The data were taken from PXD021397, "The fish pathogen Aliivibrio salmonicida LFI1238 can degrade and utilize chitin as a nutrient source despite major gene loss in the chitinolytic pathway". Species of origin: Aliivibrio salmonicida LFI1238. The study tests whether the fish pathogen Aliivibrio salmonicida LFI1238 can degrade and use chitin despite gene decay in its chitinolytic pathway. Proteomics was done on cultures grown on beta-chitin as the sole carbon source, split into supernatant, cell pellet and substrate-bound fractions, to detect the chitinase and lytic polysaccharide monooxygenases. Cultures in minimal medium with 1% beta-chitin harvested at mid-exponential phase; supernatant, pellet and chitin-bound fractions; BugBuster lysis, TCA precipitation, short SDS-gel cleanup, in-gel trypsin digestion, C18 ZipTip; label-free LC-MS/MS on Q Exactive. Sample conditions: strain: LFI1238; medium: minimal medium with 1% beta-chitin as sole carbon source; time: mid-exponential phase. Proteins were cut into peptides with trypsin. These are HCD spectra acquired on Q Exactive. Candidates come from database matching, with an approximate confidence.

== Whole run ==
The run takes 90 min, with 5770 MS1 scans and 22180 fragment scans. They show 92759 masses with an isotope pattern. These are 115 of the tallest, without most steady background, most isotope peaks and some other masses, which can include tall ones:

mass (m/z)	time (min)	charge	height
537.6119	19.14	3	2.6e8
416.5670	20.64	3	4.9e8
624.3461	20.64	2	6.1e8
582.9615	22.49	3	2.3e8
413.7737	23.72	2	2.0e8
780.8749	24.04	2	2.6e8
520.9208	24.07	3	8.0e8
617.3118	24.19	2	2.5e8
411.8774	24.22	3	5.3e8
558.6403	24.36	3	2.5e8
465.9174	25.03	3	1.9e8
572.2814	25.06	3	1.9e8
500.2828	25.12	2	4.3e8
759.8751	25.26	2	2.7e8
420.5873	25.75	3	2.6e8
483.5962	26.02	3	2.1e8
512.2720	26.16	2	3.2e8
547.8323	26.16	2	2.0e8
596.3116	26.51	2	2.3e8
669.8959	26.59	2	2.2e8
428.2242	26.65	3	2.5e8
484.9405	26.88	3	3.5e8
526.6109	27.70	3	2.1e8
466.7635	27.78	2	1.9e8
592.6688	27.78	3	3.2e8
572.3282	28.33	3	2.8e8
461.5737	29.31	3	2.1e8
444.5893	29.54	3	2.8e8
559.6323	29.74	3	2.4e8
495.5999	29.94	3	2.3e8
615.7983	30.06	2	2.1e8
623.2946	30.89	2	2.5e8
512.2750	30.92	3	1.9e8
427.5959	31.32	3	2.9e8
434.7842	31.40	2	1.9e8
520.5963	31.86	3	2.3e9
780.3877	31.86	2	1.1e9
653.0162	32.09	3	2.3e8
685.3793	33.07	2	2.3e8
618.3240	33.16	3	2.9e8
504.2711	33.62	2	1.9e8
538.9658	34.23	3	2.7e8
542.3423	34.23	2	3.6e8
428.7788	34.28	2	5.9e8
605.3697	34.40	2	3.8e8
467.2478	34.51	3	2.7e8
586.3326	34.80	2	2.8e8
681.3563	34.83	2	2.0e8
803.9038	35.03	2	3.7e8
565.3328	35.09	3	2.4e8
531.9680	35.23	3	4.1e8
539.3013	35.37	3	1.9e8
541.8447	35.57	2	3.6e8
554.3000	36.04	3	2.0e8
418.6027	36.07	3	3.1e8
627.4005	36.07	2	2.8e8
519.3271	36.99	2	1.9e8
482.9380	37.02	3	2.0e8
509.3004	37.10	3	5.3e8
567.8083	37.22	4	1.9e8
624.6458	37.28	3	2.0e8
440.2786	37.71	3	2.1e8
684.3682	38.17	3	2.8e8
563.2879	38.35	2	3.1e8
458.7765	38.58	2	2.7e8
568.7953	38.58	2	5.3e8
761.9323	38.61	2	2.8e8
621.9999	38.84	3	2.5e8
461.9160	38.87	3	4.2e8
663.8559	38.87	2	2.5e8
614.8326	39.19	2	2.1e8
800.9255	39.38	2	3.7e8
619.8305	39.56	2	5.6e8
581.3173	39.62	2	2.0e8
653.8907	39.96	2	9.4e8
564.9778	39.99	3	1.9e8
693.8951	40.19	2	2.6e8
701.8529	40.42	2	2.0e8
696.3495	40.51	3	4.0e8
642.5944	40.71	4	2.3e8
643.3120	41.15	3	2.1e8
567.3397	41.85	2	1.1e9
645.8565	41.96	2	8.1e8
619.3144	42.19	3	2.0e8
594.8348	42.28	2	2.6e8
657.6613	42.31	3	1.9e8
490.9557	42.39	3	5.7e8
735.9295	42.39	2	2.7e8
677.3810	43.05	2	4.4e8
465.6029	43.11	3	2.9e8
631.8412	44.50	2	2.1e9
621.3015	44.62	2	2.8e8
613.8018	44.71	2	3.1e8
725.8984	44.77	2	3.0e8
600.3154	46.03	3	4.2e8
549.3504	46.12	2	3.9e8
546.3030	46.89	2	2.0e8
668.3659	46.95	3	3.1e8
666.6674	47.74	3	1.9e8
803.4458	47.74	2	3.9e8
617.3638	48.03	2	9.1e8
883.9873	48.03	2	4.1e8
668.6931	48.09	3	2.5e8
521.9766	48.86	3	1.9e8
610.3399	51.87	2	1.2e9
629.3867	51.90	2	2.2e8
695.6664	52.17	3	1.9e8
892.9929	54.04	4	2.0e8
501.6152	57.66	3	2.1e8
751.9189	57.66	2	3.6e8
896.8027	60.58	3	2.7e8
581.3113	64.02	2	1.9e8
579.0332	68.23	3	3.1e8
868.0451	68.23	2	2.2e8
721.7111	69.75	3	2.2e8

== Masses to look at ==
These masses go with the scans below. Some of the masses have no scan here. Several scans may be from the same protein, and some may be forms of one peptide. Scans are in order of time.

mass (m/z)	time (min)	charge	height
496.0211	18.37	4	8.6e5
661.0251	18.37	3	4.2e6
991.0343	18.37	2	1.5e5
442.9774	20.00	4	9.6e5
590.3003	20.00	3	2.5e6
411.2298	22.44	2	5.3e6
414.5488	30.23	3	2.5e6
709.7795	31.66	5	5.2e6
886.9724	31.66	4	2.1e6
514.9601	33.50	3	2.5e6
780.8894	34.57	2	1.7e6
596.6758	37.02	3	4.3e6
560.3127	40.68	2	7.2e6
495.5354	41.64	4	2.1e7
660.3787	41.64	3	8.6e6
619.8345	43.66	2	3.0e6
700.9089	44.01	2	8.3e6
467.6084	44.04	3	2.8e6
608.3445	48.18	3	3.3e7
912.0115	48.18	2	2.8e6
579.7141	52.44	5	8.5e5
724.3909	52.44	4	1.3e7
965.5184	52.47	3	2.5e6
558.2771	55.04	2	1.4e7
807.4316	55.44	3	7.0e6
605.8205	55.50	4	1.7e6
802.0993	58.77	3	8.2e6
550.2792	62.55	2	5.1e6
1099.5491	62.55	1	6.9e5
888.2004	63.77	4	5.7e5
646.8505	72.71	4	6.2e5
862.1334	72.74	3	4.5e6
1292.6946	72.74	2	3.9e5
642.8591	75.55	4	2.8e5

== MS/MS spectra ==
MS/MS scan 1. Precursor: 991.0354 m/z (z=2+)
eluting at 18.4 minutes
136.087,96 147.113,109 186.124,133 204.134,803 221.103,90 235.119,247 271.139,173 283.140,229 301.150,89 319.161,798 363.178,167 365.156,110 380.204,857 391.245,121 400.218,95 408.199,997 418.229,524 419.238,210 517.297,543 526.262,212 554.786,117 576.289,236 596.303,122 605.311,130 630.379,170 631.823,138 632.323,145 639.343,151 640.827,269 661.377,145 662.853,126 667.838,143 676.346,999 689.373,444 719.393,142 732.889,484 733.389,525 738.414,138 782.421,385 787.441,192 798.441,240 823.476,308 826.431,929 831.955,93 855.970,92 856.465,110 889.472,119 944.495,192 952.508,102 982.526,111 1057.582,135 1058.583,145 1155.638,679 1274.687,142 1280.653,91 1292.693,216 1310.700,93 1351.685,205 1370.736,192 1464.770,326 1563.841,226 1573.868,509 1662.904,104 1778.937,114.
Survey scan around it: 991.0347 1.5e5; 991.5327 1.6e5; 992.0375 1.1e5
Top hit: AAQHPALHPGQTAAIVVDGK (prob. 0.99)
Source protein: Phenylalanine--tRNA ligase beta subunit (pheT, B6EN07)
Peaks accounted for:
y1: 147.113
y2-H2O: 186.124
y2: 204.134
internal HP: 235.119
b3: 271.139
internal PGQ: 283.140
y3-H2O: 301.150
y3: 319.161
internal QHP: 363.178
a4: 380.204
y4-H2O: 400.218
b4: 408.199
y4: 418.229
internal HPAL: 419.238
y5: 517.297
internal PGQTAA: 526.262
b11²⁺: 554.786
b6: 576.289
b12-H2O²⁺: 596.303
b12²⁺: 605.311
y6: 630.379
b13-H2O²⁺: 631.823
b13-H2O²⁺+i: 632.323
b13²⁺: 640.827
a7: 661.377
b14-NH3²⁺: 667.838
b14²⁺: 676.346
b7: 689.373
b15²⁺: 732.889
b15²⁺+i: 733.389
b16²⁺: 782.421
y16²⁺: 787.441
a8: 798.441
b8: 826.431
b17²⁺: 831.955
y17²⁺: 855.970
y17²⁺+i: 856.465
b18²⁺: 889.472
parent-NH3²⁺: 982.526
y11: 1058.583
y12: 1155.638
y13-H2O: 1274.687
b13: 1280.653
y13: 1292.693
b14: 1351.685
b15: 1464.770
b16: 1563.841
y16: 1573.868
b17: 1662.904

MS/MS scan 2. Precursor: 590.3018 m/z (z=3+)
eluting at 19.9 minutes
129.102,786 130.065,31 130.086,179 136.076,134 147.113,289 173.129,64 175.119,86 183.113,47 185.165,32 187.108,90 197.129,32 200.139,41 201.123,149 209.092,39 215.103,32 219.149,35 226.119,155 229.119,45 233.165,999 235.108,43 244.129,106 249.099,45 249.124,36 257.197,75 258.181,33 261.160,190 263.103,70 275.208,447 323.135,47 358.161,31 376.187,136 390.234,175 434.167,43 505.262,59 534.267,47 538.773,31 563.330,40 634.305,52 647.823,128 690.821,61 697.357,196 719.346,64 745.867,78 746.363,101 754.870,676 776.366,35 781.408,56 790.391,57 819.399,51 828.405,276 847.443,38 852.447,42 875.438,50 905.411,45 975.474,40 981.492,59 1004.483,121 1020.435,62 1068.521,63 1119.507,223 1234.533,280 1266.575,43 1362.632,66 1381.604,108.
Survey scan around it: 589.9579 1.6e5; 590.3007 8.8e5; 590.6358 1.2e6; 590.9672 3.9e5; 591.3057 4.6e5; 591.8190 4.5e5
Top hit: LFDVYRGQGVEDDKK (prob. 0.99)
Source protein: Phenylalanine--tRNA ligase beta subunit (pheT, B6EN07)
Peaks accounted for:
y1-H2O: 129.102
y1-NH3: 130.086
imm(Y): 136.076
y1: 147.113
y3-NH3²⁺: 187.108
internal VE-CO: 201.123
internal DV: 215.103
internal VE: 229.119
a2: 233.165
internal FD-CO: 235.108
y4-H2O²⁺: 244.129
y2-H2O: 257.197
y2-NH3: 258.181
b2: 261.160
internal FD: 263.103
y2: 275.208
b3: 376.187
y3: 390.234
y4: 505.262
internal DVYR: 534.267
y5: 634.305
y11²⁺: 647.823
y12²⁺: 697.357
y13-H2O²⁺: 745.867
y13-NH3²⁺: 746.363
y13²⁺: 754.870
y7: 790.391
y14-H2O²⁺: 819.399
y14²⁺: 828.405
y9: 975.474
b12-NH3: 1362.632

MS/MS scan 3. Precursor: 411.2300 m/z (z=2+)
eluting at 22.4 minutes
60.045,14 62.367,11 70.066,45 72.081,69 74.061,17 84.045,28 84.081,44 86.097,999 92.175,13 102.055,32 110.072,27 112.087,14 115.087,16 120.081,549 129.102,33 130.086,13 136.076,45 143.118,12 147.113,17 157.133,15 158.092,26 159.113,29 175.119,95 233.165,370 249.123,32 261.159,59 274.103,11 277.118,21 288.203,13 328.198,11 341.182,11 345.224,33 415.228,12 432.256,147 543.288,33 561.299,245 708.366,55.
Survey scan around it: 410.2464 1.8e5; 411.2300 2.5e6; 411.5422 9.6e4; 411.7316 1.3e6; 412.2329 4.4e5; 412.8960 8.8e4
Top hit: LFESGLR (prob. 0.99)
Source protein: Phenylalanine--tRNA ligase beta subunit (pheT, B6EN07)
Peaks accounted for:
imm(S): 60.045
imm(E-H2O): 84.045
imm(L/I): 86.097
imm(E): 102.055
imm(R-NH3): 112.087
imm(F): 120.081
y1-NH3: 158.092
y1: 175.119
a2: 233.165
internal FE-CO: 249.123
b2: 261.159
internal ESG: 274.103
internal FE: 277.118
y2: 288.203
y3-NH3: 328.198
y3: 345.224
y4-NH3: 415.228
y4: 432.256
y5-H2O: 543.288
y5: 561.299
y6: 708.366

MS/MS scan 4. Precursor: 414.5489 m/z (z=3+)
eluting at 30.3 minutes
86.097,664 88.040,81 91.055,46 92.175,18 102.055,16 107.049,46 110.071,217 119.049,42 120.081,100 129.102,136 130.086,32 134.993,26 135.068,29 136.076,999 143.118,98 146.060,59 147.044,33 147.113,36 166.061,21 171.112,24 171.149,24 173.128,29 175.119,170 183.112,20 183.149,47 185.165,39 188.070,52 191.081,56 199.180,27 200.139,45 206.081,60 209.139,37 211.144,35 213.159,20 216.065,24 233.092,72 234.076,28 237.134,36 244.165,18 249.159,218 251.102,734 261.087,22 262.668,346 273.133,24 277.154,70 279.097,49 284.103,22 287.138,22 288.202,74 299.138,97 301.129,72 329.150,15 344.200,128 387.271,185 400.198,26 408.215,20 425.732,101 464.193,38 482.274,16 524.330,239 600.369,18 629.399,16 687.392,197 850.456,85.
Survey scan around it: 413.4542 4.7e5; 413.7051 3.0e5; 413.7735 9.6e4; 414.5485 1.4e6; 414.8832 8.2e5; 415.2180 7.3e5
Top hit: DYIYYHVLR (prob. 0.99)
Source protein: NAD kinase (nadK, B6EKA4)
Peaks accounted for:
imm(L/I): 86.097
a1: 88.040
imm(H): 110.071
imm(Y): 136.076
y1: 175.119
internal VL-CO: 185.165
internal HV-CO: 209.139
internal VL: 213.159
internal HV: 237.134
internal YI-CO: 249.159
a2: 251.102
b2-H2O: 261.087
y4²⁺: 262.668
internal YH-CO: 273.133
internal YI: 277.154
b2: 279.097
y2: 288.202
internal YH: 301.129
y5²⁺: 344.200
y3: 387.271
internal YHV: 400.198
y6²⁺: 425.732
internal YYH: 464.193
y7²⁺: 482.274
y4: 524.330
y5: 687.392
y6: 850.456

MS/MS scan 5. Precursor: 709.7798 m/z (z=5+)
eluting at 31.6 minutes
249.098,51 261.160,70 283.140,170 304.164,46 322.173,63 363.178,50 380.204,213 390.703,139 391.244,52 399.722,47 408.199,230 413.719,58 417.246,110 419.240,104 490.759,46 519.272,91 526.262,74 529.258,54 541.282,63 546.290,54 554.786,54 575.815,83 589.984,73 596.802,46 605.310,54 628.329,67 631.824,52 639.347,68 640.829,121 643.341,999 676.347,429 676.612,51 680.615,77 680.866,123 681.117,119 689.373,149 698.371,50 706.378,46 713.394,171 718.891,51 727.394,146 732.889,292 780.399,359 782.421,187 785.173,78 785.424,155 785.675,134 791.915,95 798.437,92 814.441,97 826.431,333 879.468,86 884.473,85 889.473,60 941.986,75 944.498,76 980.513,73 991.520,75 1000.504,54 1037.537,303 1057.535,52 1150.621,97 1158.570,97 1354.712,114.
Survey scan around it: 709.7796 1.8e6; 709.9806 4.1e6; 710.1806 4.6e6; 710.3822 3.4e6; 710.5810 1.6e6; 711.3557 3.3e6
Relative to scan 1, this peptide measures about 1563.81 Da heavier. The peaks in common include scan 1's b8, b11²⁺, b12²⁺, b13²⁺, b14²⁺, b15²⁺, b16²⁺ and b18²⁺.
Top hit: AAQHPALHPGQTAAIVVDGKEVGFIGTVHPELER (prob. 0.99)
Source protein: Phenylalanine--tRNA ligase beta subunit (pheT, B6EN07)
Peaks accounted for:
internal FI: 261.160
internal PGQ: 283.140
y2: 304.164
y5²⁺: 322.173
internal QHP: 363.178
a4: 380.204
y6²⁺: 390.703
b4: 408.199
b8²⁺: 413.719
y3: 417.246
internal HPAL: 419.240
b10²⁺: 490.759
y9²⁺: 519.272
internal PGQTAA: 526.262
y4-NH3: 529.258
y4: 546.290
b11²⁺: 554.786
y10²⁺: 575.815
y16³⁺: 589.984
b12-NH3²⁺: 596.802
b12²⁺: 605.310
y17³⁺: 628.329
b13-H2O²⁺: 631.824
b13²⁺: 640.829
y5: 643.341
b14²⁺: 676.347
b7: 689.373
parent-NH3⁵⁺: 706.378
y13²⁺: 727.394
b15²⁺: 732.889
y6: 780.399
b16²⁺: 782.421
y14²⁺: 791.915
a8: 798.437
b8: 826.431
y7: 879.468
y16²⁺: 884.473
b18²⁺: 889.473
y17²⁺: 941.986
b10: 980.513
y18²⁺: 991.520
y9: 1037.537
y10: 1150.621
y12: 1354.712

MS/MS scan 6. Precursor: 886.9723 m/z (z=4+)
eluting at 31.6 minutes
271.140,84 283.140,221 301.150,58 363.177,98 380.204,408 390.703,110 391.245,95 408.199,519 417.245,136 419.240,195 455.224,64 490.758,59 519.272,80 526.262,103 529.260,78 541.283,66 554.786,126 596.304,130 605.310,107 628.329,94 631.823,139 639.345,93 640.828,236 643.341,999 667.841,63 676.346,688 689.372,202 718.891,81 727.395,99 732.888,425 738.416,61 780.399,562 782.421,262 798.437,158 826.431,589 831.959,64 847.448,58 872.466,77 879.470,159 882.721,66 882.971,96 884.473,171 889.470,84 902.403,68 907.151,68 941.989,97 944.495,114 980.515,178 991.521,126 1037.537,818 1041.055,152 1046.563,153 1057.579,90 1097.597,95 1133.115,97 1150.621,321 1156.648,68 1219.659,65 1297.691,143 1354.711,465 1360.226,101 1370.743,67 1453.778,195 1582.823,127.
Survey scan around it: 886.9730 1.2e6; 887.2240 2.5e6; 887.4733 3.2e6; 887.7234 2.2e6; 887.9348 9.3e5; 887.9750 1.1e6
Same neutral mass as scan 5, in a different charge state and at about the same time. Shared peaks include scan 5's y9²⁺, y10, y12, y13²⁺, y16²⁺, y17²⁺, y17³⁺ and y18²⁺.
Top hit: AAQHPALHPGQTAAIVVDGKEVGFIGTVHPELER (prob. 0.99)
Source protein: Phenylalanine--tRNA ligase beta subunit (pheT, B6EN07)
Peaks accounted for:
b3: 271.140
internal PGQ: 283.140
internal QTA: 301.150
internal QHP: 363.177
a4: 380.204
y6²⁺: 390.703
b4: 408.199
y3: 417.245
internal HPAL: 419.240
internal PGQTA: 455.224
b10²⁺: 490.758
y9²⁺: 519.272
internal PGQTAA: 526.262
y4-NH3: 529.260
b11²⁺: 554.786
b12-H2O²⁺: 596.304
b12²⁺: 605.310
y17³⁺: 628.329
b13-H2O²⁺: 631.823
b13²⁺: 640.828
y5: 643.341
b14²⁺: 676.346
b7: 689.372
y13²⁺: 727.395
b15²⁺: 732.888
y6: 780.399
b16²⁺: 782.421
a8: 798.437
b8: 826.431
b17²⁺: 831.959
y15-NH3²⁺: 847.448
y7: 879.470
parent-NH3⁴⁺: 882.721
parent-NH3⁴⁺+i: 882.971
y16²⁺: 884.473
b18²⁺: 889.470
y26³⁺: 907.151
y17²⁺: 941.989
b10: 980.515
y18²⁺: 991.521
y9: 1037.537
y19²⁺: 1041.055
y20²⁺: 1097.597
y21²⁺: 1133.115
y10: 1150.621
y11: 1297.691
y12: 1354.711
y26²⁺: 1360.226
y13: 1453.778
y14: 1582.823

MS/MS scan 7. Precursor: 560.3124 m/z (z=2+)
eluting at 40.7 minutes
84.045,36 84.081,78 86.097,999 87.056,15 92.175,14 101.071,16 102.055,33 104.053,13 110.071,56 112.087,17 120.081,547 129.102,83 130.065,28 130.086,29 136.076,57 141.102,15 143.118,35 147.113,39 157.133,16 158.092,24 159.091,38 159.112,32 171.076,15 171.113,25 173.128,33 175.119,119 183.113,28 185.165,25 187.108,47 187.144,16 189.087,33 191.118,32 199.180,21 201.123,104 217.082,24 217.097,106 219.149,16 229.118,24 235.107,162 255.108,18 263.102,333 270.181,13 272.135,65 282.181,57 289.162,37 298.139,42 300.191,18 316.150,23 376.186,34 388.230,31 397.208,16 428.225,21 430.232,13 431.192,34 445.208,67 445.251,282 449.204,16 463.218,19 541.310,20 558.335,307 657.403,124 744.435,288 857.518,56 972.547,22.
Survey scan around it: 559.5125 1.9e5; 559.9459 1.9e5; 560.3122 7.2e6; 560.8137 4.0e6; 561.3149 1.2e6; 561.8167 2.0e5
Top hit: FDISVIGVNR (prob. 0.99)
Source protein: NAD kinase (nadK, B6EKA4)
Peaks accounted for:
imm(L/I): 86.097
imm(N): 87.056
imm(R-NH3): 112.087
imm(F): 120.081
internal IG-CO: 143.118
y1-NH3: 158.092
internal SV-CO: 159.112
internal IG: 171.113
internal IS-CO: 173.128
y1: 175.119
internal IS-H2O: 183.113
internal SV: 187.108
internal IS: 201.123
internal DI: 229.118
a2: 235.107
b2: 263.102
internal VIG: 270.181
y2-NH3: 272.135
internal ISV-H2O: 282.181
y2: 289.162
internal DIS-H2O: 298.139
internal ISV: 300.191
internal DIS: 316.150
b3: 376.186
y3: 388.230
y4-NH3: 428.225
b4-H2O: 445.208
y4: 445.251
b4: 463.218
y5-NH3: 541.310
y5: 558.335
y6: 657.403
y7: 744.435
y8: 857.518
y9: 972.547

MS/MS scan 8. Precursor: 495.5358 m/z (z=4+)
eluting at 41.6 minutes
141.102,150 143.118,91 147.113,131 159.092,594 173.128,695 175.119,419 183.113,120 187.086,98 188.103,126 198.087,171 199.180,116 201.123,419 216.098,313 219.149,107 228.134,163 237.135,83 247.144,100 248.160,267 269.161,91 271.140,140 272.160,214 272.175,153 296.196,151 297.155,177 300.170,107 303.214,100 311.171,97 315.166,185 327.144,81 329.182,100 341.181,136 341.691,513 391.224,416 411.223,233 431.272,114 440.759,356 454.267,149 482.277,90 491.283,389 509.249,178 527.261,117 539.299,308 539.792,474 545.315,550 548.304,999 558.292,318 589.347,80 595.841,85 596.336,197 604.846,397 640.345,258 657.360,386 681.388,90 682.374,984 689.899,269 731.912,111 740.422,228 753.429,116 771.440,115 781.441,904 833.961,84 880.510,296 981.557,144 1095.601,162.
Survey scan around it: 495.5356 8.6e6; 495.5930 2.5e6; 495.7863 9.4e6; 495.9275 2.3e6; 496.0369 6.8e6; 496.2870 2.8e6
Top hit: LSLWTGLINTVVHNQKR (prob. 0.99)
Source protein: Phenylalanine--tRNA ligase beta subunit (pheT, B6EN07)
Peaks accounted for:
imm(W): 159.092
a2: 173.128
y1: 175.119
b2-H2O: 183.113
internal NT-CO: 188.103
internal NT-H2O: 198.087
b2: 201.123
internal NT: 216.098
internal IN: 228.134
internal VH: 237.135
internal TGL: 272.160
internal LW-CO: 272.175
b3-H2O: 296.196
internal NTV-H2O: 297.155
internal LW: 300.170
y2: 303.214
internal INT-H2O: 311.171
internal NTV: 315.166
internal INT: 329.182
y5²⁺: 341.691
y6²⁺: 391.224
y3: 431.272
y7²⁺: 440.759
b4-H2O: 482.277
y8²⁺: 491.283
y9-H2O²⁺: 539.299
y9-NH3²⁺: 539.792
y4: 545.315
y9²⁺: 548.304
y10-H2O²⁺: 595.841
y10-NH3²⁺: 596.336
y10²⁺: 604.846
b6-H2O: 640.345
y12-NH3²⁺: 681.388
y5: 682.374
y12²⁺: 689.899
y13-NH3²⁺: 731.912
y13²⁺: 740.422
b7-H2O: 753.429
b7: 771.440
y6: 781.441
y7: 880.510
y8: 981.557
y9: 1095.601

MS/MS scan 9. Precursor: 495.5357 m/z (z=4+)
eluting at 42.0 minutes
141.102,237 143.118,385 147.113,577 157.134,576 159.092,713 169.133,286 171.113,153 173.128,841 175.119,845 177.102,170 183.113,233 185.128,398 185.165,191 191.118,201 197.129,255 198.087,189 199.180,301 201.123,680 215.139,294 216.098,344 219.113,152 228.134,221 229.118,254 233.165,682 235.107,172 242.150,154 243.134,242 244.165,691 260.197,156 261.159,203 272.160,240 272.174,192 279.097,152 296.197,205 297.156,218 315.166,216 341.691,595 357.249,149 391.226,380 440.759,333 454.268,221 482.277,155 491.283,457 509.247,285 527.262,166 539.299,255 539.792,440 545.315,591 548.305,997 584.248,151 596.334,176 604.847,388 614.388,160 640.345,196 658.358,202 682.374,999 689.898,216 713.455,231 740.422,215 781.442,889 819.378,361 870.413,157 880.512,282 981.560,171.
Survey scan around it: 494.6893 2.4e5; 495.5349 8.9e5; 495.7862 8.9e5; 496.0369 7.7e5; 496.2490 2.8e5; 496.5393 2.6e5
The same precursor as scan 8 and at about the same time. Shared peaks include that scan's y7, y7²⁺, y8, y8²⁺, y9²⁺, y10²⁺, y12²⁺ and y13²⁺.
Top hit: LSLWTGLINTVVHNQKR (prob. 0.99)
Source protein: Phenylalanine--tRNA ligase beta subunit (pheT, B6EN07)
Peaks accounted for:
internal GL-CO: 143.118
imm(W): 159.092
internal GL: 171.113
a2: 173.128
y1: 175.119
b2-H2O: 183.113
internal NT-H2O: 198.087
b2: 201.123
internal NT: 216.098
internal IN: 228.134
internal TGL: 272.160
b3-H2O: 296.197
internal NTV-H2O: 297.156
internal NTV: 315.166
y5²⁺: 341.691
y6²⁺: 391.226
y7²⁺: 440.759
b4-H2O: 482.277
y8²⁺: 491.283
y9-H2O²⁺: 539.299
y9-NH3²⁺: 539.792
y4: 545.315
y9²⁺: 548.305
y10-NH3²⁺: 596.334
y10²⁺: 604.847
b6-H2O: 640.345
b6: 658.358
y5: 682.374
y12²⁺: 689.898
y13²⁺: 740.422
y6: 781.442
y7: 880.512
y8: 981.560

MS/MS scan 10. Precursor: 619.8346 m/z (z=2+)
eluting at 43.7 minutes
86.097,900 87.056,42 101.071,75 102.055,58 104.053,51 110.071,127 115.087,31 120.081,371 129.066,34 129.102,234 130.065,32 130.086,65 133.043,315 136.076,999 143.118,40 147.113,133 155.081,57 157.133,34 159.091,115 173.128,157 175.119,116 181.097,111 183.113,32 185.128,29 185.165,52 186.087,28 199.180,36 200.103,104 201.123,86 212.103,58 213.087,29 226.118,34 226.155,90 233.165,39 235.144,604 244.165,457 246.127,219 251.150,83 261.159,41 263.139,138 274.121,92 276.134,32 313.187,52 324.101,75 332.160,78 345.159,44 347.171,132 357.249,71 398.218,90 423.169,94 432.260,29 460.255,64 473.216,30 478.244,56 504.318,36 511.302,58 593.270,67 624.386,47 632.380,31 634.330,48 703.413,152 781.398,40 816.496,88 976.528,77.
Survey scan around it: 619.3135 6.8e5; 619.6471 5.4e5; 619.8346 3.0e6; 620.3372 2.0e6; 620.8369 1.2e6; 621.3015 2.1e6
Top hit: VYC[Carbamidomethyl]IAQFLPK (prob. 0.99)
Source protein: Antibiotic biosynthesis monooxygenase (VSAL_I0932, B6EIA6)
Peaks accounted for:
imm(L/I): 86.097
imm(Q): 101.071
imm(F): 120.081
y1-H2O: 129.102
y1-NH3: 130.086
imm(C(cam)): 133.043
imm(Y): 136.076
y1: 147.113
internal IA-CO: 157.133
internal IA: 185.128
internal AQ: 200.103
y2-H2O: 226.155
internal FL-CO: 233.165
a2: 235.144
y2: 244.165
internal C[Carbamidomethyl]I-CO: 246.127
internal FL: 261.159
b2: 263.139
internal C[Carbamidomethyl]I: 274.121
internal QF: 276.134
internal IAQ: 313.187
internal YC[Carbamidomethyl]: 324.101
internal C[Carbamidomethyl]IA: 345.159
internal AQF: 347.171
y3: 357.249
b3: 423.169
internal IAQF: 460.255
internal C[Carbamidomethyl]IAQ: 473.216
y4: 504.318
y5: 632.380
y6: 703.413
y7: 816.496
y8: 976.528

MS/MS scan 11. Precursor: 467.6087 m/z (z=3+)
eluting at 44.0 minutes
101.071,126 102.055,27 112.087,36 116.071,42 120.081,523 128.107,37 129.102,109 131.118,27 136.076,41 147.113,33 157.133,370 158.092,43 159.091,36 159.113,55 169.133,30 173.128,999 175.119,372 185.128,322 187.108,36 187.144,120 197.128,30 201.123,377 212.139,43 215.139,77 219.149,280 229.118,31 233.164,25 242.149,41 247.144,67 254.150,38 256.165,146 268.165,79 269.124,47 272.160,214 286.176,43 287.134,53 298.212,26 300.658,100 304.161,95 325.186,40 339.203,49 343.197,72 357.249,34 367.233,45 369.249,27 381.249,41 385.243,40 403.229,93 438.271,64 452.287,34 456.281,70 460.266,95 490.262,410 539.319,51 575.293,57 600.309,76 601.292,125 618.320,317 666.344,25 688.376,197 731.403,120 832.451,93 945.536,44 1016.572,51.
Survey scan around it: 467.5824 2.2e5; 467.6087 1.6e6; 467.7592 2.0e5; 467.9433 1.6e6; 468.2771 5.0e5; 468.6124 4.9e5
Top hit: SLAIALTLQSVER (prob. 0.99)
Source protein: Phenylalanine--tRNA ligase beta subunit (pheT, B6EN07)
Peaks accounted for:
imm(Q): 101.071
imm(E): 102.055
imm(R-NH3): 112.087
internal LA-CO: 157.133
y1-NH3: 158.092
internal SV-CO: 159.113
a2: 173.128
y1: 175.119
internal LA: 185.128
internal SV: 187.108
internal LT-CO: 187.144
internal LT-H2O: 197.128
b2: 201.123
internal LT: 215.139
internal VE: 229.118
internal LQ: 242.149
b3-H2O: 254.150
internal AIA: 256.165
internal ALT-H2O: 268.165
b3: 272.160
internal ALT: 286.176
y2-NH3: 287.134
internal LAI: 298.212
y5-H2O²⁺: 300.658
y2: 304.161
internal TLQ-H2O: 325.186
internal TLQ: 343.197
a4: 357.249
b4-H2O: 367.233
internal LAIA: 369.249
b4: 385.243
y3: 403.229
b5-H2O: 438.271
b5: 456.281
y4: 490.262
y5-H2O: 600.309
y5-NH3: 601.292
y5: 618.320
y6: 731.403
y7: 832.451
y8: 945.536
y9: 1016.572

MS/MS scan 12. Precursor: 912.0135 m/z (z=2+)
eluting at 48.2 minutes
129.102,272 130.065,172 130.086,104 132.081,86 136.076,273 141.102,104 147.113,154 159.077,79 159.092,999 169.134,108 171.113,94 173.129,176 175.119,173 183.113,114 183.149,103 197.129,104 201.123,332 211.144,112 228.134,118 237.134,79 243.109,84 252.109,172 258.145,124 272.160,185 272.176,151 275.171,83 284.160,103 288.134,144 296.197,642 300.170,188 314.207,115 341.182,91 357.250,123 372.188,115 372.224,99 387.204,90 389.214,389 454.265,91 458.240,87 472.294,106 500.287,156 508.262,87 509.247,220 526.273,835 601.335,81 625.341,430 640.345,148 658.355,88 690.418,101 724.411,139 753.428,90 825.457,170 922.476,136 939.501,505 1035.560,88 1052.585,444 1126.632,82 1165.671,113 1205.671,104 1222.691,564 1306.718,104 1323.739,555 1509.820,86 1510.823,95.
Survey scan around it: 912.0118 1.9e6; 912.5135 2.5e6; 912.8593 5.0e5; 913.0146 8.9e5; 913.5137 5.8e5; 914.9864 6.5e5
Relative to scan 9, this peptide measures about 156.10 Da lighter. Shared peaks include scan 9's b2 and b6. Shifted by that mass: that scan's y4 to 389.214 (y3 here), y5 to 526.273 (y4 here), y6 to 625.341 (y5 here), y7 to 724.411 (y6 here), y8 to 825.457 (y7 here).
Top hit: LSLWTGLINTVVHNQK (prob. 0.99)
Source protein: Phenylalanine--tRNA ligase beta subunit (pheT, B6EN07)
Peaks accounted for:
y1-H2O: 129.102
y1-NH3: 130.086
y1: 147.113
internal TG: 159.077
imm(W): 159.092
internal GL: 171.113
a2: 173.129
b2-H2O: 183.113
b2: 201.123
internal IN: 228.134
internal VH: 237.134
internal NQ: 243.109
internal HN: 252.109
y2-NH3: 258.145
internal TGL: 272.160
internal LW-CO: 272.176
y2: 275.171
internal WT: 288.134
b3-H2O: 296.197
internal LW: 300.170
b3: 314.207
y3-NH3: 372.188
internal SLW: 387.204
y3: 389.214
internal LWTG: 458.240
a4: 472.294
b4: 500.287
y4-H2O: 508.262
y4-NH3: 509.247
y4: 526.273
b5: 601.335
y5: 625.341
b6-H2O: 640.345
b6: 658.355
y6: 724.411
b7-H2O: 753.428
y7: 825.457
y8-NH3: 922.476
y8: 939.501
y9-NH3: 1035.560
y9: 1052.585
y10: 1165.671
y11-NH3: 1205.671
y11: 1222.691
y12-NH3: 1306.718
y12: 1323.739
y13: 1509.820
y13+i: 1510.823

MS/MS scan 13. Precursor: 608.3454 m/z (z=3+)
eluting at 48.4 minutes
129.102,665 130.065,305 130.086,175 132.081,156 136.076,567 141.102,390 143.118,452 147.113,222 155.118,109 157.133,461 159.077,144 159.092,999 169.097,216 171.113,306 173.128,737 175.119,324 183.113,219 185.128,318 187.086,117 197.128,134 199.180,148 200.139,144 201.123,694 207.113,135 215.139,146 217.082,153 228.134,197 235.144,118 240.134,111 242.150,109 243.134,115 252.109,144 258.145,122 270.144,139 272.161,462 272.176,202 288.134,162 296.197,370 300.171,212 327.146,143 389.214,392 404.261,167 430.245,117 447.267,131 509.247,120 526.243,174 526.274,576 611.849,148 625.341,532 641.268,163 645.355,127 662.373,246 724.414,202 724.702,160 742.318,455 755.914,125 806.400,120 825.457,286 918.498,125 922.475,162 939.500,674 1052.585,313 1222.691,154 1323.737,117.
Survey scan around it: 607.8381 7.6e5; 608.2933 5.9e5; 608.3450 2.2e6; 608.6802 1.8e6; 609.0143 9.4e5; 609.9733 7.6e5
Same neutral mass as scan 12, in a different charge state and at about the same time. Shared peaks include that scan's y4, y5, y6, y7, y8, y9, y11 and y12.
Top hit: LSLWTGLINTVVHNQK (prob. 0.99)
Source protein: Phenylalanine--tRNA ligase beta subunit (pheT, B6EN07)
Peaks accounted for:
y1-H2O: 129.102
y1-NH3: 130.086
internal GL-CO: 143.118
y1: 147.113
internal TG: 159.077
imm(W): 159.092
internal GL: 171.113
a2: 173.128
b2-H2O: 183.113
internal IN-CO: 200.139
b2: 201.123
internal IN: 228.134
internal HN: 252.109
y2-NH3: 258.145
internal TGL: 272.161
internal LW-CO: 272.176
internal WT: 288.134
b3-H2O: 296.197
internal LW: 300.171
y3: 389.214
y4-NH3: 509.247
y4: 526.274
y11²⁺: 611.849
y5: 625.341
y12²⁺: 662.373
y6: 724.414
y7: 825.457
y8-NH3: 922.475
y8: 939.500
y9: 1052.585
y11: 1222.691
y12: 1323.737

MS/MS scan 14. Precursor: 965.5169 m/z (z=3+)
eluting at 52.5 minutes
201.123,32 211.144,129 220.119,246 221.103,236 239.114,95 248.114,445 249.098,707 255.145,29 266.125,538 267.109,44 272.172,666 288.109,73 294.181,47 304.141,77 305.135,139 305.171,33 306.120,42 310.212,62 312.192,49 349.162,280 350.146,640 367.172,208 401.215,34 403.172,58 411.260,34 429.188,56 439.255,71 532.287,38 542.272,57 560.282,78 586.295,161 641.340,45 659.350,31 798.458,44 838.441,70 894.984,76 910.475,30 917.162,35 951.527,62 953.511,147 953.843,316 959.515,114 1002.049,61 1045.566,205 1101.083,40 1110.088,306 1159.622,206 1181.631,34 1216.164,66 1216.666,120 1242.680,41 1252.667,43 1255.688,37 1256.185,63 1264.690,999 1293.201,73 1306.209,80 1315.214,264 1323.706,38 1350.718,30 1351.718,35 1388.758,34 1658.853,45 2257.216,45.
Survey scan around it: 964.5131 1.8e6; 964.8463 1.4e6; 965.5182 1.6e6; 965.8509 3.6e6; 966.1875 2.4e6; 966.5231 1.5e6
Top hit: QHTPLVESTLLSTFAAATVEQLREPR (prob. 0.99)
Source protein: Flagellar protein FliL (fliL, B6EJD2)
Peaks accounted for:
internal LS: 201.123
internal PL: 211.144
internal HT-H2O: 221.103
internal HT: 239.114
b2-H2O: 248.114
b2-NH3: 249.098
y2-NH3: 255.145
b2: 266.125
y2: 272.172
internal TPL-H2O: 294.181
internal PLV: 310.212
internal TPL: 312.192
b3-H2O: 349.162
b3-NH3: 350.146
b3: 367.172
y3: 401.215
internal TPLV: 411.260
internal PLVE: 439.255
b5-NH3: 560.282
b6-NH3: 659.350
y6: 798.458
y15²⁺: 838.441
y16²⁺: 894.984
y7-NH3: 910.475
y17²⁺: 951.527
parent-H2O³⁺: 959.515
y18²⁺: 1002.049
y19²⁺: 1045.566
y20-H2O²⁺: 1101.083
y20²⁺: 1110.088
y21²⁺: 1159.622
y10-NH3: 1181.631
y22²⁺: 1216.164
y22²⁺+i: 1216.666
y11-NH3: 1252.667
y23-H2O²⁺: 1255.688
y23-NH3²⁺: 1256.185
y23²⁺: 1264.690
y24-H2O²⁺: 1306.209
y24²⁺: 1315.214
y12-NH3: 1323.706
b25-H2O²⁺: 1351.718
y15-NH3: 1658.853

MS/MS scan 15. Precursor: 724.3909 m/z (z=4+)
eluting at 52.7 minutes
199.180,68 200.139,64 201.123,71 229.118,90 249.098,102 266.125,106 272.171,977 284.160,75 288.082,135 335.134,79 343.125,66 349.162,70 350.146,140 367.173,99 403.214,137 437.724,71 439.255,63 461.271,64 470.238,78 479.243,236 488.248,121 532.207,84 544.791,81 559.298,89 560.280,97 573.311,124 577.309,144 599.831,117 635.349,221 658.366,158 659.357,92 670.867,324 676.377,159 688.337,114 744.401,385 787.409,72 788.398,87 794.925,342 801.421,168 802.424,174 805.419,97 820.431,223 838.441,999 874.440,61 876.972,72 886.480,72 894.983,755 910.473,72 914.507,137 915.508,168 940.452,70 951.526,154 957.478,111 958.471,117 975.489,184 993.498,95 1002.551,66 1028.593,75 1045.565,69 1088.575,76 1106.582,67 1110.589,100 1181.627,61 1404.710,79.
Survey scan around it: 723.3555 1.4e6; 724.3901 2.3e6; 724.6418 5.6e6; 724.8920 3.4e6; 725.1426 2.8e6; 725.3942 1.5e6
The same neutral mass as scan 14, in a different charge state and at about the same time. Recurring here: that scan's b2, b3, y2, y15²⁺, y16²⁺, y17²⁺ and y19²⁺.
Top hit: QHTPLVESTLLSTFAAATVEQLREPR (prob. 0.99)
Source protein: Flagellar protein FliL (fliL, B6EJD2)
Peaks accounted for:
internal LS: 201.123
internal VE: 229.118
b2-NH3: 249.098
b2: 266.125
y2: 272.171
b3-H2O: 349.162
b3-NH3: 350.146
b3: 367.173
b7²⁺: 403.214
b8-H2O²⁺: 437.724
internal PLVE: 439.255
b9-H2O²⁺: 488.248
b10-H2O²⁺: 544.791
y15³⁺: 559.298
b5-NH3: 560.280
b5: 577.309
y10²⁺: 599.831
y11²⁺: 635.349
b6-H2O: 658.366
b6-NH3: 659.357
y12²⁺: 670.867
b6: 676.377
y13²⁺: 744.401
b7-H2O: 787.409
b7-NH3: 788.398
y14²⁺: 794.925
b7: 805.419
y15²⁺: 838.441
b8-H2O: 874.440
y16²⁺: 894.983
y7-NH3: 910.473
y17²⁺: 951.526
b9-H2O: 975.489
b9: 993.498
y19²⁺: 1045.565
b10-H2O: 1088.575
b10: 1106.582
y9-NH3: 1110.589
y10-NH3: 1181.627

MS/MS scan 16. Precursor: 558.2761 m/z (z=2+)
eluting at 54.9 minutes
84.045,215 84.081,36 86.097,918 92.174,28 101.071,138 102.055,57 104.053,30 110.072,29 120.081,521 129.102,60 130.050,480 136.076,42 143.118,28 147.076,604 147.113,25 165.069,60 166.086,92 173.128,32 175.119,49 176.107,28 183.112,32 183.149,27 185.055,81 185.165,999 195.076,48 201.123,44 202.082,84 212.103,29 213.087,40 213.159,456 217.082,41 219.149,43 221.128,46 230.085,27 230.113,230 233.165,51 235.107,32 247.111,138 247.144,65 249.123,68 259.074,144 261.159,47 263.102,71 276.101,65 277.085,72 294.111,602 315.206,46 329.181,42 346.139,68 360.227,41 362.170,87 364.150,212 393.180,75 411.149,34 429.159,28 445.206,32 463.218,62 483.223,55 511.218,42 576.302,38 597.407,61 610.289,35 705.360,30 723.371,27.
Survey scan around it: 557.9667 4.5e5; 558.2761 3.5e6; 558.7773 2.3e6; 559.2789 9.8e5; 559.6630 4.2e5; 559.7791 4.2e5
Top hit: VLFTDFVM[Oxidation]Q (prob. 0.99)
Source protein: Flagellar protein FliL (fliL, B6EJD2)
Peaks accounted for:
imm(Q-NH3): 84.045
imm(L/I): 86.097
imm(Q): 101.071
imm(M): 104.053
imm(F): 120.081
y1-NH3: 130.050
y1: 147.076
a2: 185.165
b2: 213.159
internal TD: 217.082
internal FV-CO: 219.149
internal FT-CO: 221.128
y2-CH4SO: 230.113
internal LF-CO: 233.165
internal DF-CO: 235.107
internal VM[Oxidation]: 247.111
internal FV: 247.144
internal FT: 249.123
internal LF: 261.159
internal DF: 263.102
y2-H2O: 276.101
y2-NH3: 277.085
y2: 294.111
y3-CH4SO: 329.181
internal FTD-H2O: 346.139
b3: 360.227
internal DFV: 362.170
internal FTD: 364.150
y3: 393.180
internal TDFV: 463.218
internal FTDF: 511.218
b5: 576.302
b6-H2O: 705.360
b6: 723.371

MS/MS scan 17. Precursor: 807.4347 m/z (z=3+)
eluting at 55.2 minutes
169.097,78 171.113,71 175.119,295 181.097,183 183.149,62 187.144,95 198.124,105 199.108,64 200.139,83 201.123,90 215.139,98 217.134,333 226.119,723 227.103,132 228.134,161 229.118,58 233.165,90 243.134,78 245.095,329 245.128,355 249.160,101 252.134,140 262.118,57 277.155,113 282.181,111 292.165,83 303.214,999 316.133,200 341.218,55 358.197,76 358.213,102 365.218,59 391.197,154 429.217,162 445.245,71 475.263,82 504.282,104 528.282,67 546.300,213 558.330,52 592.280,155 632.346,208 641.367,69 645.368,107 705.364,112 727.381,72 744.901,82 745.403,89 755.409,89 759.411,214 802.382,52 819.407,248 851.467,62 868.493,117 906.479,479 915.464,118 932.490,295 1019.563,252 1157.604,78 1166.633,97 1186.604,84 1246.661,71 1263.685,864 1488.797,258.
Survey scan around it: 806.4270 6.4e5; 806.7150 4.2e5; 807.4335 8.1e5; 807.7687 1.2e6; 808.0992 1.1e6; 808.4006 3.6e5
Top hit: M[Oxidation]PALYLNLPQPFIFNVAGDKR (prob. 0.99)
Source protein: Flagellar protein FliL (fliL, B6EJD2)
Peaks accounted for:
internal PA: 169.097
internal VA: 171.113
y1: 175.119
b2-CH4SO: 181.097
internal PQ-CO: 198.124
internal LN-CO: 200.139
internal PF-CO: 217.134
internal PQ: 226.119
internal LN: 228.134
b2: 245.095
internal PF: 245.128
internal LY-CO: 249.160
b3-CH4SO: 252.134
internal FN: 262.118
internal LY: 277.155
internal PAL: 282.181
y2: 303.214
b3: 316.133
internal LNL: 341.218
internal PFI: 358.213
b4-CH4SO: 365.218
internal YLN: 391.197
b4: 429.217
internal PALY: 445.245
y4: 475.263
internal LYLN: 504.282
b5-CH4SO: 528.282
y5: 546.300
internal PALYL: 558.330
b5: 592.280
y11²⁺: 632.346
b6-CH4SO: 641.367
y6: 645.368
b6: 705.364
y13²⁺: 744.901
y13²⁺+i: 745.403
b7-CH4SO: 755.409
y7: 759.411
b7-NH3: 802.382
b7: 819.407
b8-CH4SO: 868.493
y8: 906.479
b8-NH3: 915.464
b8: 932.490
y9: 1019.563
b10: 1157.604
y10: 1166.633
y11-NH3: 1246.661
y11: 1263.685
y13: 1488.797

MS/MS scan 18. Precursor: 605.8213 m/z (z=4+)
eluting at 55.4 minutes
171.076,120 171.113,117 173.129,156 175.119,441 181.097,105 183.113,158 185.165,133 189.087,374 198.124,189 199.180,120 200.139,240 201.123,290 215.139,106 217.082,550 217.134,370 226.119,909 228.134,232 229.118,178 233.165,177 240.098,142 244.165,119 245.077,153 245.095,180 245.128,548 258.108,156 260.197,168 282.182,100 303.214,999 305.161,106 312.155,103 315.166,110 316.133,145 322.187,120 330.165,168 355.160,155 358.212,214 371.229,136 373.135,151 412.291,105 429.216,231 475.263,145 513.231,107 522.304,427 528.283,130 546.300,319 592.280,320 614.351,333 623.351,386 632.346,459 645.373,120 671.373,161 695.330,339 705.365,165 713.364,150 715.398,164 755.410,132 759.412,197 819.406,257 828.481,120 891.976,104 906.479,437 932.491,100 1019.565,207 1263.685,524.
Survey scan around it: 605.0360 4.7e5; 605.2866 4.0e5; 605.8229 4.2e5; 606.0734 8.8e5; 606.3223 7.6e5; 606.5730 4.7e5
Same neutral mass as scan 17, at another charge and at about the same time. The peaks in common include scan 17's y4, y5, y6, y7, y8, y9, y11 and y11²⁺.
Top hit: M[Oxidation]PALYLNLPQPFIFNVAGDKR (prob. 0.90)
Source protein: Flagellar protein FliL (fliL, B6EJD2)
Peaks accounted for:
y1: 175.119
b2-CH4SO: 181.097
internal VAG: 228.134
b2: 245.095
internal PAL: 282.182
y2: 303.214
b3: 316.133
internal PFI: 358.212
b4: 429.216
y4: 475.263
b5-CH4SO: 528.283
y5: 546.300
b5: 592.280
y11²⁺: 632.346
y6: 645.373
b6: 705.365
b7-CH4SO: 755.410
y7: 759.412
b7: 819.406
y8: 906.479
b8: 932.491
y9: 1019.565
y11: 1263.685

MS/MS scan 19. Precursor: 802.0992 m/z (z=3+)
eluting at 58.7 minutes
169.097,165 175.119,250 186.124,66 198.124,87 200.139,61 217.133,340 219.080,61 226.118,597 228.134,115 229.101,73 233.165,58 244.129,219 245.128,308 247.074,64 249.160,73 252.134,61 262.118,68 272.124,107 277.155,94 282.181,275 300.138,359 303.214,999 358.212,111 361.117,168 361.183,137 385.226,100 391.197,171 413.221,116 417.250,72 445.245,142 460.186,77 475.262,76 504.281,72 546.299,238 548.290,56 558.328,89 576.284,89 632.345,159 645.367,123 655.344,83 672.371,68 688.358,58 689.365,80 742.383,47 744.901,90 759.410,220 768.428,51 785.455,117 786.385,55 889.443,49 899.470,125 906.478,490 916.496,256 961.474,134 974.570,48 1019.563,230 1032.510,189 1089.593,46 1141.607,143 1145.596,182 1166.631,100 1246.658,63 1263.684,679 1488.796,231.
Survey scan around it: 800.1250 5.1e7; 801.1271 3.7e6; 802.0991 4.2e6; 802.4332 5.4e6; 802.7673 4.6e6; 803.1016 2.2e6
Relative to scan 18, this peptide measures about 15.98 Da lighter. Shared peaks include scan 18's y4, y5, y6, y7, y8, y9, y11 and y11²⁺. Shifted by that mass: that scan's b8 to 916.496.
Top hit: MPALYLNLPQPFIFNVAGDKR (prob. 0.99)
Source protein: Flagellar protein FliL (fliL, B6EJD2)
Peaks accounted for:
internal PA: 169.097
y1: 175.119
internal PQ-CO: 198.124
internal LN-CO: 200.139
internal PF-CO: 217.133
internal PQ: 226.118
internal LN: 228.134
b2: 229.101
internal DK: 244.129
internal PF: 245.128
internal LY-CO: 249.160
internal FN: 262.118
internal LY: 277.155
internal PAL: 282.181
b3: 300.138
y2: 303.214
internal PFI: 358.212
a4: 385.226
internal YLN: 391.197
b4: 413.221
internal PALY: 445.245
y4: 475.262
internal LYLN: 504.281
y5: 546.299
a5: 548.290
internal PALYL: 558.328
b5: 576.284
y11²⁺: 632.345
y6: 645.367
internal PALYLN: 672.371
b6: 689.365
y7-NH3: 742.383
y13²⁺: 744.901
y7: 759.410
b7-NH3: 786.385
b8-NH3: 899.470
y8: 906.478
b8: 916.496
y9: 1019.563
b10: 1141.607
y10: 1166.631
y11-NH3: 1246.658
y11: 1263.684
y13: 1488.796

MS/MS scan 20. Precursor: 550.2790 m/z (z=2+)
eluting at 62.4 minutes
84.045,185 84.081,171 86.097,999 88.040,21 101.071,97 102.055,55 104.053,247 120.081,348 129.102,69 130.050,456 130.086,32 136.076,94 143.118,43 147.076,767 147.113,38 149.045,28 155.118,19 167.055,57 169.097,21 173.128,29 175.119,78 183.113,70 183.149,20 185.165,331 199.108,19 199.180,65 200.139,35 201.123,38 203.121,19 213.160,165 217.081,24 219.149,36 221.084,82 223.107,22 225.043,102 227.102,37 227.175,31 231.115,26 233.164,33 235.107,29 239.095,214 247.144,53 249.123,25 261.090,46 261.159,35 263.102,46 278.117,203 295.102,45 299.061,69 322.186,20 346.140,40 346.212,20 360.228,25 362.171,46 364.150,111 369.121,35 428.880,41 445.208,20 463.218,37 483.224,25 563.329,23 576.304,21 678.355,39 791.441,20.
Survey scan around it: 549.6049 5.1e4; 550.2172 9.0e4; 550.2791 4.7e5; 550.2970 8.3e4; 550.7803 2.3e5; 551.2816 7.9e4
Relative to scan 16, the neutral mass is about 15.99 Da lighter. Shared peaks include scan 16's b2, b3, b5 and y1. Shifted by that mass: that scan's y2 to 278.117.
Top hit: VLFTDFVMQ (prob. 0.98)
Source protein: Flagellar protein FliL (fliL, B6EJD2)
Peaks accounted for:
imm(Q-NH3): 84.045
imm(L/I): 86.097
imm(D): 88.040
imm(Q): 101.071
imm(M): 104.053
imm(F): 120.081
y1-NH3: 130.050
y1: 147.076
a2: 185.165
internal VM-CO: 203.121
b2: 213.160
internal TD: 217.081
internal FV-CO: 219.149
internal VM: 231.115
internal LF-CO: 233.164
internal DF-CO: 235.107
internal FV: 247.144
internal FT: 249.123
y2-NH3: 261.090
internal LF: 261.159
internal DF: 263.102
y2: 278.117
internal FTD-H2O: 346.140
b3: 360.228
internal DFV: 362.171
internal FTD: 364.150
internal TDFV: 463.218
b5: 576.304

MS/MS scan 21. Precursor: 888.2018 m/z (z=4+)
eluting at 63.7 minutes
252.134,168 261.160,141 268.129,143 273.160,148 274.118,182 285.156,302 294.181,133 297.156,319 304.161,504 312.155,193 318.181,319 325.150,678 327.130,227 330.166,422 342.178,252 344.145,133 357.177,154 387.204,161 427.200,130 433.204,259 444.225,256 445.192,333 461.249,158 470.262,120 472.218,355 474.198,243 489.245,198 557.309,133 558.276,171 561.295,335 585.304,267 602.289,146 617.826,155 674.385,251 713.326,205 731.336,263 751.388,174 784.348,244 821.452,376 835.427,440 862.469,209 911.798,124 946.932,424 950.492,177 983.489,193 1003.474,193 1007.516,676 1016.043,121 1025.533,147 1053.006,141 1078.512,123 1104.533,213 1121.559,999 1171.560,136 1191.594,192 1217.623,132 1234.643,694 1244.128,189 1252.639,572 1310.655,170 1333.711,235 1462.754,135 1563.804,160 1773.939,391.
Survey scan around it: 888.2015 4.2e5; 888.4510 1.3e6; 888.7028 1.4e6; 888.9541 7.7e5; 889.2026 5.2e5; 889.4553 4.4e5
Top hit: GNLGFLTDLDPDNFKEPLTEVLNGEFIKEER (prob. 0.99)
Source protein: NAD kinase (nadK, B6EKA4)
Peaks accounted for:
internal FL: 261.160
b3-NH3: 268.129
b3: 285.156
y2: 304.161
internal LTD-H2O: 312.155
internal LGF: 318.181
b4-NH3: 325.150
internal PDN: 327.130
internal LTD: 330.166
b4: 342.178
internal DLD: 344.145
y3: 433.204
internal TDLD: 445.192
a5: 461.249
b5-NH3: 472.218
internal PDNF: 474.198
b5: 489.245
y4: 561.295
b6-NH3: 585.304
y10²⁺: 617.826
y5: 674.385
internal PDNFKE: 731.336
y6: 821.452
y21³⁺: 835.427
y7: 950.492
y25³⁺: 983.489
y8: 1007.516
y17²⁺: 1016.043
y9-NH3: 1104.533
y9: 1121.559
y10-NH3: 1217.623
y10: 1234.643
y21-NH3²⁺: 1244.128
y21²⁺: 1252.639
y11: 1333.711
y12: 1462.754
y13: 1563.804
y15: 1773.939

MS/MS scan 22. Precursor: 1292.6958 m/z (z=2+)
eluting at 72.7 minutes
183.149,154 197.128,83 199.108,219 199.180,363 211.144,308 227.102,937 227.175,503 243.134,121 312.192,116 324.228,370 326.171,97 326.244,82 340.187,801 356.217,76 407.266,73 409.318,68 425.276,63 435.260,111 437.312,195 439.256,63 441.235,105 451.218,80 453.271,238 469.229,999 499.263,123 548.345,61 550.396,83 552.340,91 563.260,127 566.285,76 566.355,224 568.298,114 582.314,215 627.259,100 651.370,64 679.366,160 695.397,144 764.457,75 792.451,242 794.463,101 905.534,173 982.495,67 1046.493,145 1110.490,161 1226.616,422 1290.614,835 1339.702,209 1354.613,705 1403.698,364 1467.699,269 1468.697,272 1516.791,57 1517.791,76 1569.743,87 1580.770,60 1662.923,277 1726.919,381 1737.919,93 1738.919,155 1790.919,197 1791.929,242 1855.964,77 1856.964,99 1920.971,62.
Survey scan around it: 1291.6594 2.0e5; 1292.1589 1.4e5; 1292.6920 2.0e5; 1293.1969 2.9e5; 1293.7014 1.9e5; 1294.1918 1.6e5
Top hit: LIVPEIEPLILPFPISADM[Oxidation]SAM[Oxidation]R (prob. 0.90)
Source protein: Phenylalanine--tRNA ligase beta subunit (pheT, B6EN07)
Peaks accounted for:
a2: 199.180
b2: 227.175
b3: 326.244
b5: 552.340
y5-CH4SO: 563.260
y5: 627.259
b7: 794.463
y10-CH4SO: 1046.493
y10: 1110.490
y12-CH4SO: 1290.614
y12: 1354.613
y13-CH4SO: 1403.698
y13: 1467.699
y13+i: 1468.697
y14-CH4SO: 1516.791
y14-CH4SO+i: 1517.791
y14: 1580.770
y16-CH4SO: 1726.919
y16: 1790.919
y16+i: 1791.929
y17-CH4SO: 1855.964
y17-CH4SO+i: 1856.964

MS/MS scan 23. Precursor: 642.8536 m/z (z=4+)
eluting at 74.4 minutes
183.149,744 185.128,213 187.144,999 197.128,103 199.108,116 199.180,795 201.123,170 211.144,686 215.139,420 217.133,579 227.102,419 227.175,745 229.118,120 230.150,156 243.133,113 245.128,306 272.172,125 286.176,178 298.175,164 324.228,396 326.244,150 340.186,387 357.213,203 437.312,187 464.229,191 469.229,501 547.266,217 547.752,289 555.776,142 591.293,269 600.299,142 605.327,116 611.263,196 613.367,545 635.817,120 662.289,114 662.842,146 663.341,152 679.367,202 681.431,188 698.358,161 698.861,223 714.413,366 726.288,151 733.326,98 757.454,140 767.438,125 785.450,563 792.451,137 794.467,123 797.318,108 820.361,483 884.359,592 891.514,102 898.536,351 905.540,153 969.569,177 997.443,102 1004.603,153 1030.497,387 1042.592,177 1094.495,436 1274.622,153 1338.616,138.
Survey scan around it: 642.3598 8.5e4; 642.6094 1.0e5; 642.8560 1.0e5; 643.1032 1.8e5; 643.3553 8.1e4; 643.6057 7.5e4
Compared with scan 22, this peptide measures about 15.99 Da lighter. Shared peaks include scan 22's b2, b3 and b7. Moved by the same mass: that scan's y5 to 611.263, y10 to 1094.495, y12 to 1338.616.
Top hit: LIVPEIEPLILPFPISADM[Oxidation]SAMR (prob. 0.95)
Source protein: Phenylalanine--tRNA ligase beta subunit (pheT, B6EN07)
Peaks accounted for:
a2: 199.180
b2: 227.175
internal PIS: 298.175
internal PLI: 324.228
b3: 326.244
internal PEI: 340.186
internal PLIL: 437.312
y4: 464.229
internal PEIE: 469.229
y5-CH4SO: 547.266
y10²⁺: 547.752
y5: 611.263
y6-CH4SO: 662.289
internal PEIEPL: 679.367
internal PLILPF: 681.431
y6: 726.288
y7-CH4SO: 733.326
b7: 794.467
y8-CH4SO: 820.361
y8: 884.359
b8: 891.514
y9: 997.443
b9: 1004.603
y10-CH4SO: 1030.497
y10: 1094.495
y12-CH4SO: 1274.622
y12: 1338.616
Probably co-isolated: TIAAIEAGDKEAATAALAIATPLLDR (4+), giving b2 215.139, b3 286.176, b4 357.213, y5 613.367, y6 714.413, y7 785.450, y8 898.536, y9 969.569

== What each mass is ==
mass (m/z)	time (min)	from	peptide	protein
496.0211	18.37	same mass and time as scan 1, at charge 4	AAQHPALHPGQTAAIVVDGK	pheT
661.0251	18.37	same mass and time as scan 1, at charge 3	AAQHPALHPGQTAAIVVDGK	pheT
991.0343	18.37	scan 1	AAQHPALHPGQTAAIVVDGK	pheT
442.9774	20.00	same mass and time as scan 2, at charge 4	LFDVYRGQGVEDDKK	pheT
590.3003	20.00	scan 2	LFDVYRGQGVEDDKK	pheT
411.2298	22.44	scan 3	LFESGLR	pheT
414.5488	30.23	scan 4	DYIYYHVLR	nadK
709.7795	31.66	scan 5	AAQHPALHPGQTAAIVVDGKEVGFIGTVHPELER	pheT
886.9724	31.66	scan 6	AAQHPALHPGQTAAIVVDGKEVGFIGTVHPELER	pheT
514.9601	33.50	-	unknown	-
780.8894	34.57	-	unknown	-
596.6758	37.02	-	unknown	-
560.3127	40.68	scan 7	FDISVIGVNR	nadK
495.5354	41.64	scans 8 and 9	LSLWTGLINTVVHNQKR	pheT
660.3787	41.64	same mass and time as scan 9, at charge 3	LSLWTGLINTVVHNQKR	pheT
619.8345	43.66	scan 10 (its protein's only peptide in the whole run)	VYC[Carbamidomethyl]IAQFLPK	Antibiotic biosynthesis monooxygenase (B6EIA6) (rests on one peptide)
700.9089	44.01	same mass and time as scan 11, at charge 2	SLAIALTLQSVER	pheT
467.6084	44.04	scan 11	SLAIALTLQSVER	pheT
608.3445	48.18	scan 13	LSLWTGLINTVVHNQK	pheT
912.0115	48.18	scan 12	LSLWTGLINTVVHNQK	pheT
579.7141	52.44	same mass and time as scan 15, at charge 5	QHTPLVESTLLSTFAAATVEQLREPR	fliL
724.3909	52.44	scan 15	QHTPLVESTLLSTFAAATVEQLREPR	fliL
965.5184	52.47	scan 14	QHTPLVESTLLSTFAAATVEQLREPR	fliL
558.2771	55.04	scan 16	VLFTDFVM[Oxidation]Q	fliL
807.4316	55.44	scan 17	M[Oxidation]PALYLNLPQPFIFNVAGDKR	fliL
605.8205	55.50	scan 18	M[Oxidation]PALYLNLPQPFIFNVAGDKR	fliL
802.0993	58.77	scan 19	MPALYLNLPQPFIFNVAGDKR	fliL
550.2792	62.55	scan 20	VLFTDFVMQ	fliL
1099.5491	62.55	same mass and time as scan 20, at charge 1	VLFTDFVMQ	fliL
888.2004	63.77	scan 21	GNLGFLTDLDPDNFKEPLTEVLNGEFIKEER	nadK
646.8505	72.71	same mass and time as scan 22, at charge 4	LIVPEIEPLILPFPISADM[Oxidation]SAM[Oxidation]R	pheT
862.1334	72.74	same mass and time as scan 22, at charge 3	LIVPEIEPLILPFPISADM[Oxidation]SAM[Oxidation]R	pheT
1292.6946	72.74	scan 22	LIVPEIEPLILPFPISADM[Oxidation]SAM[Oxidation]R	pheT
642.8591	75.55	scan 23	LIVPEIEPLILPFPISADM[Oxidation]SAMR	pheT

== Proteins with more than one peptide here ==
- Scans 1, 2, 3, 5, 6, 8, 9, 11, 12, 13, 22 and 23: 8 peptides of Phenylalanine--tRNA ligase beta subunit (pheT, B6EN07). These scans cover residues 523-562, 569-575, 638-671 and 740-767 of its 795 residues.
- Scans 4, 7 and 21: 3 peptides of NAD kinase (nadK, B6EKA4). These scans cover residues 90-130 and 279-287 of its 297 residues.
- Scans 14, 15, 16, 17, 18, 19 and 20: 3 peptides of Flagellar protein FliL (fliL, B6EJD2). These scans cover residues 56-76, 99-124 and 153-161 of its 161 residues.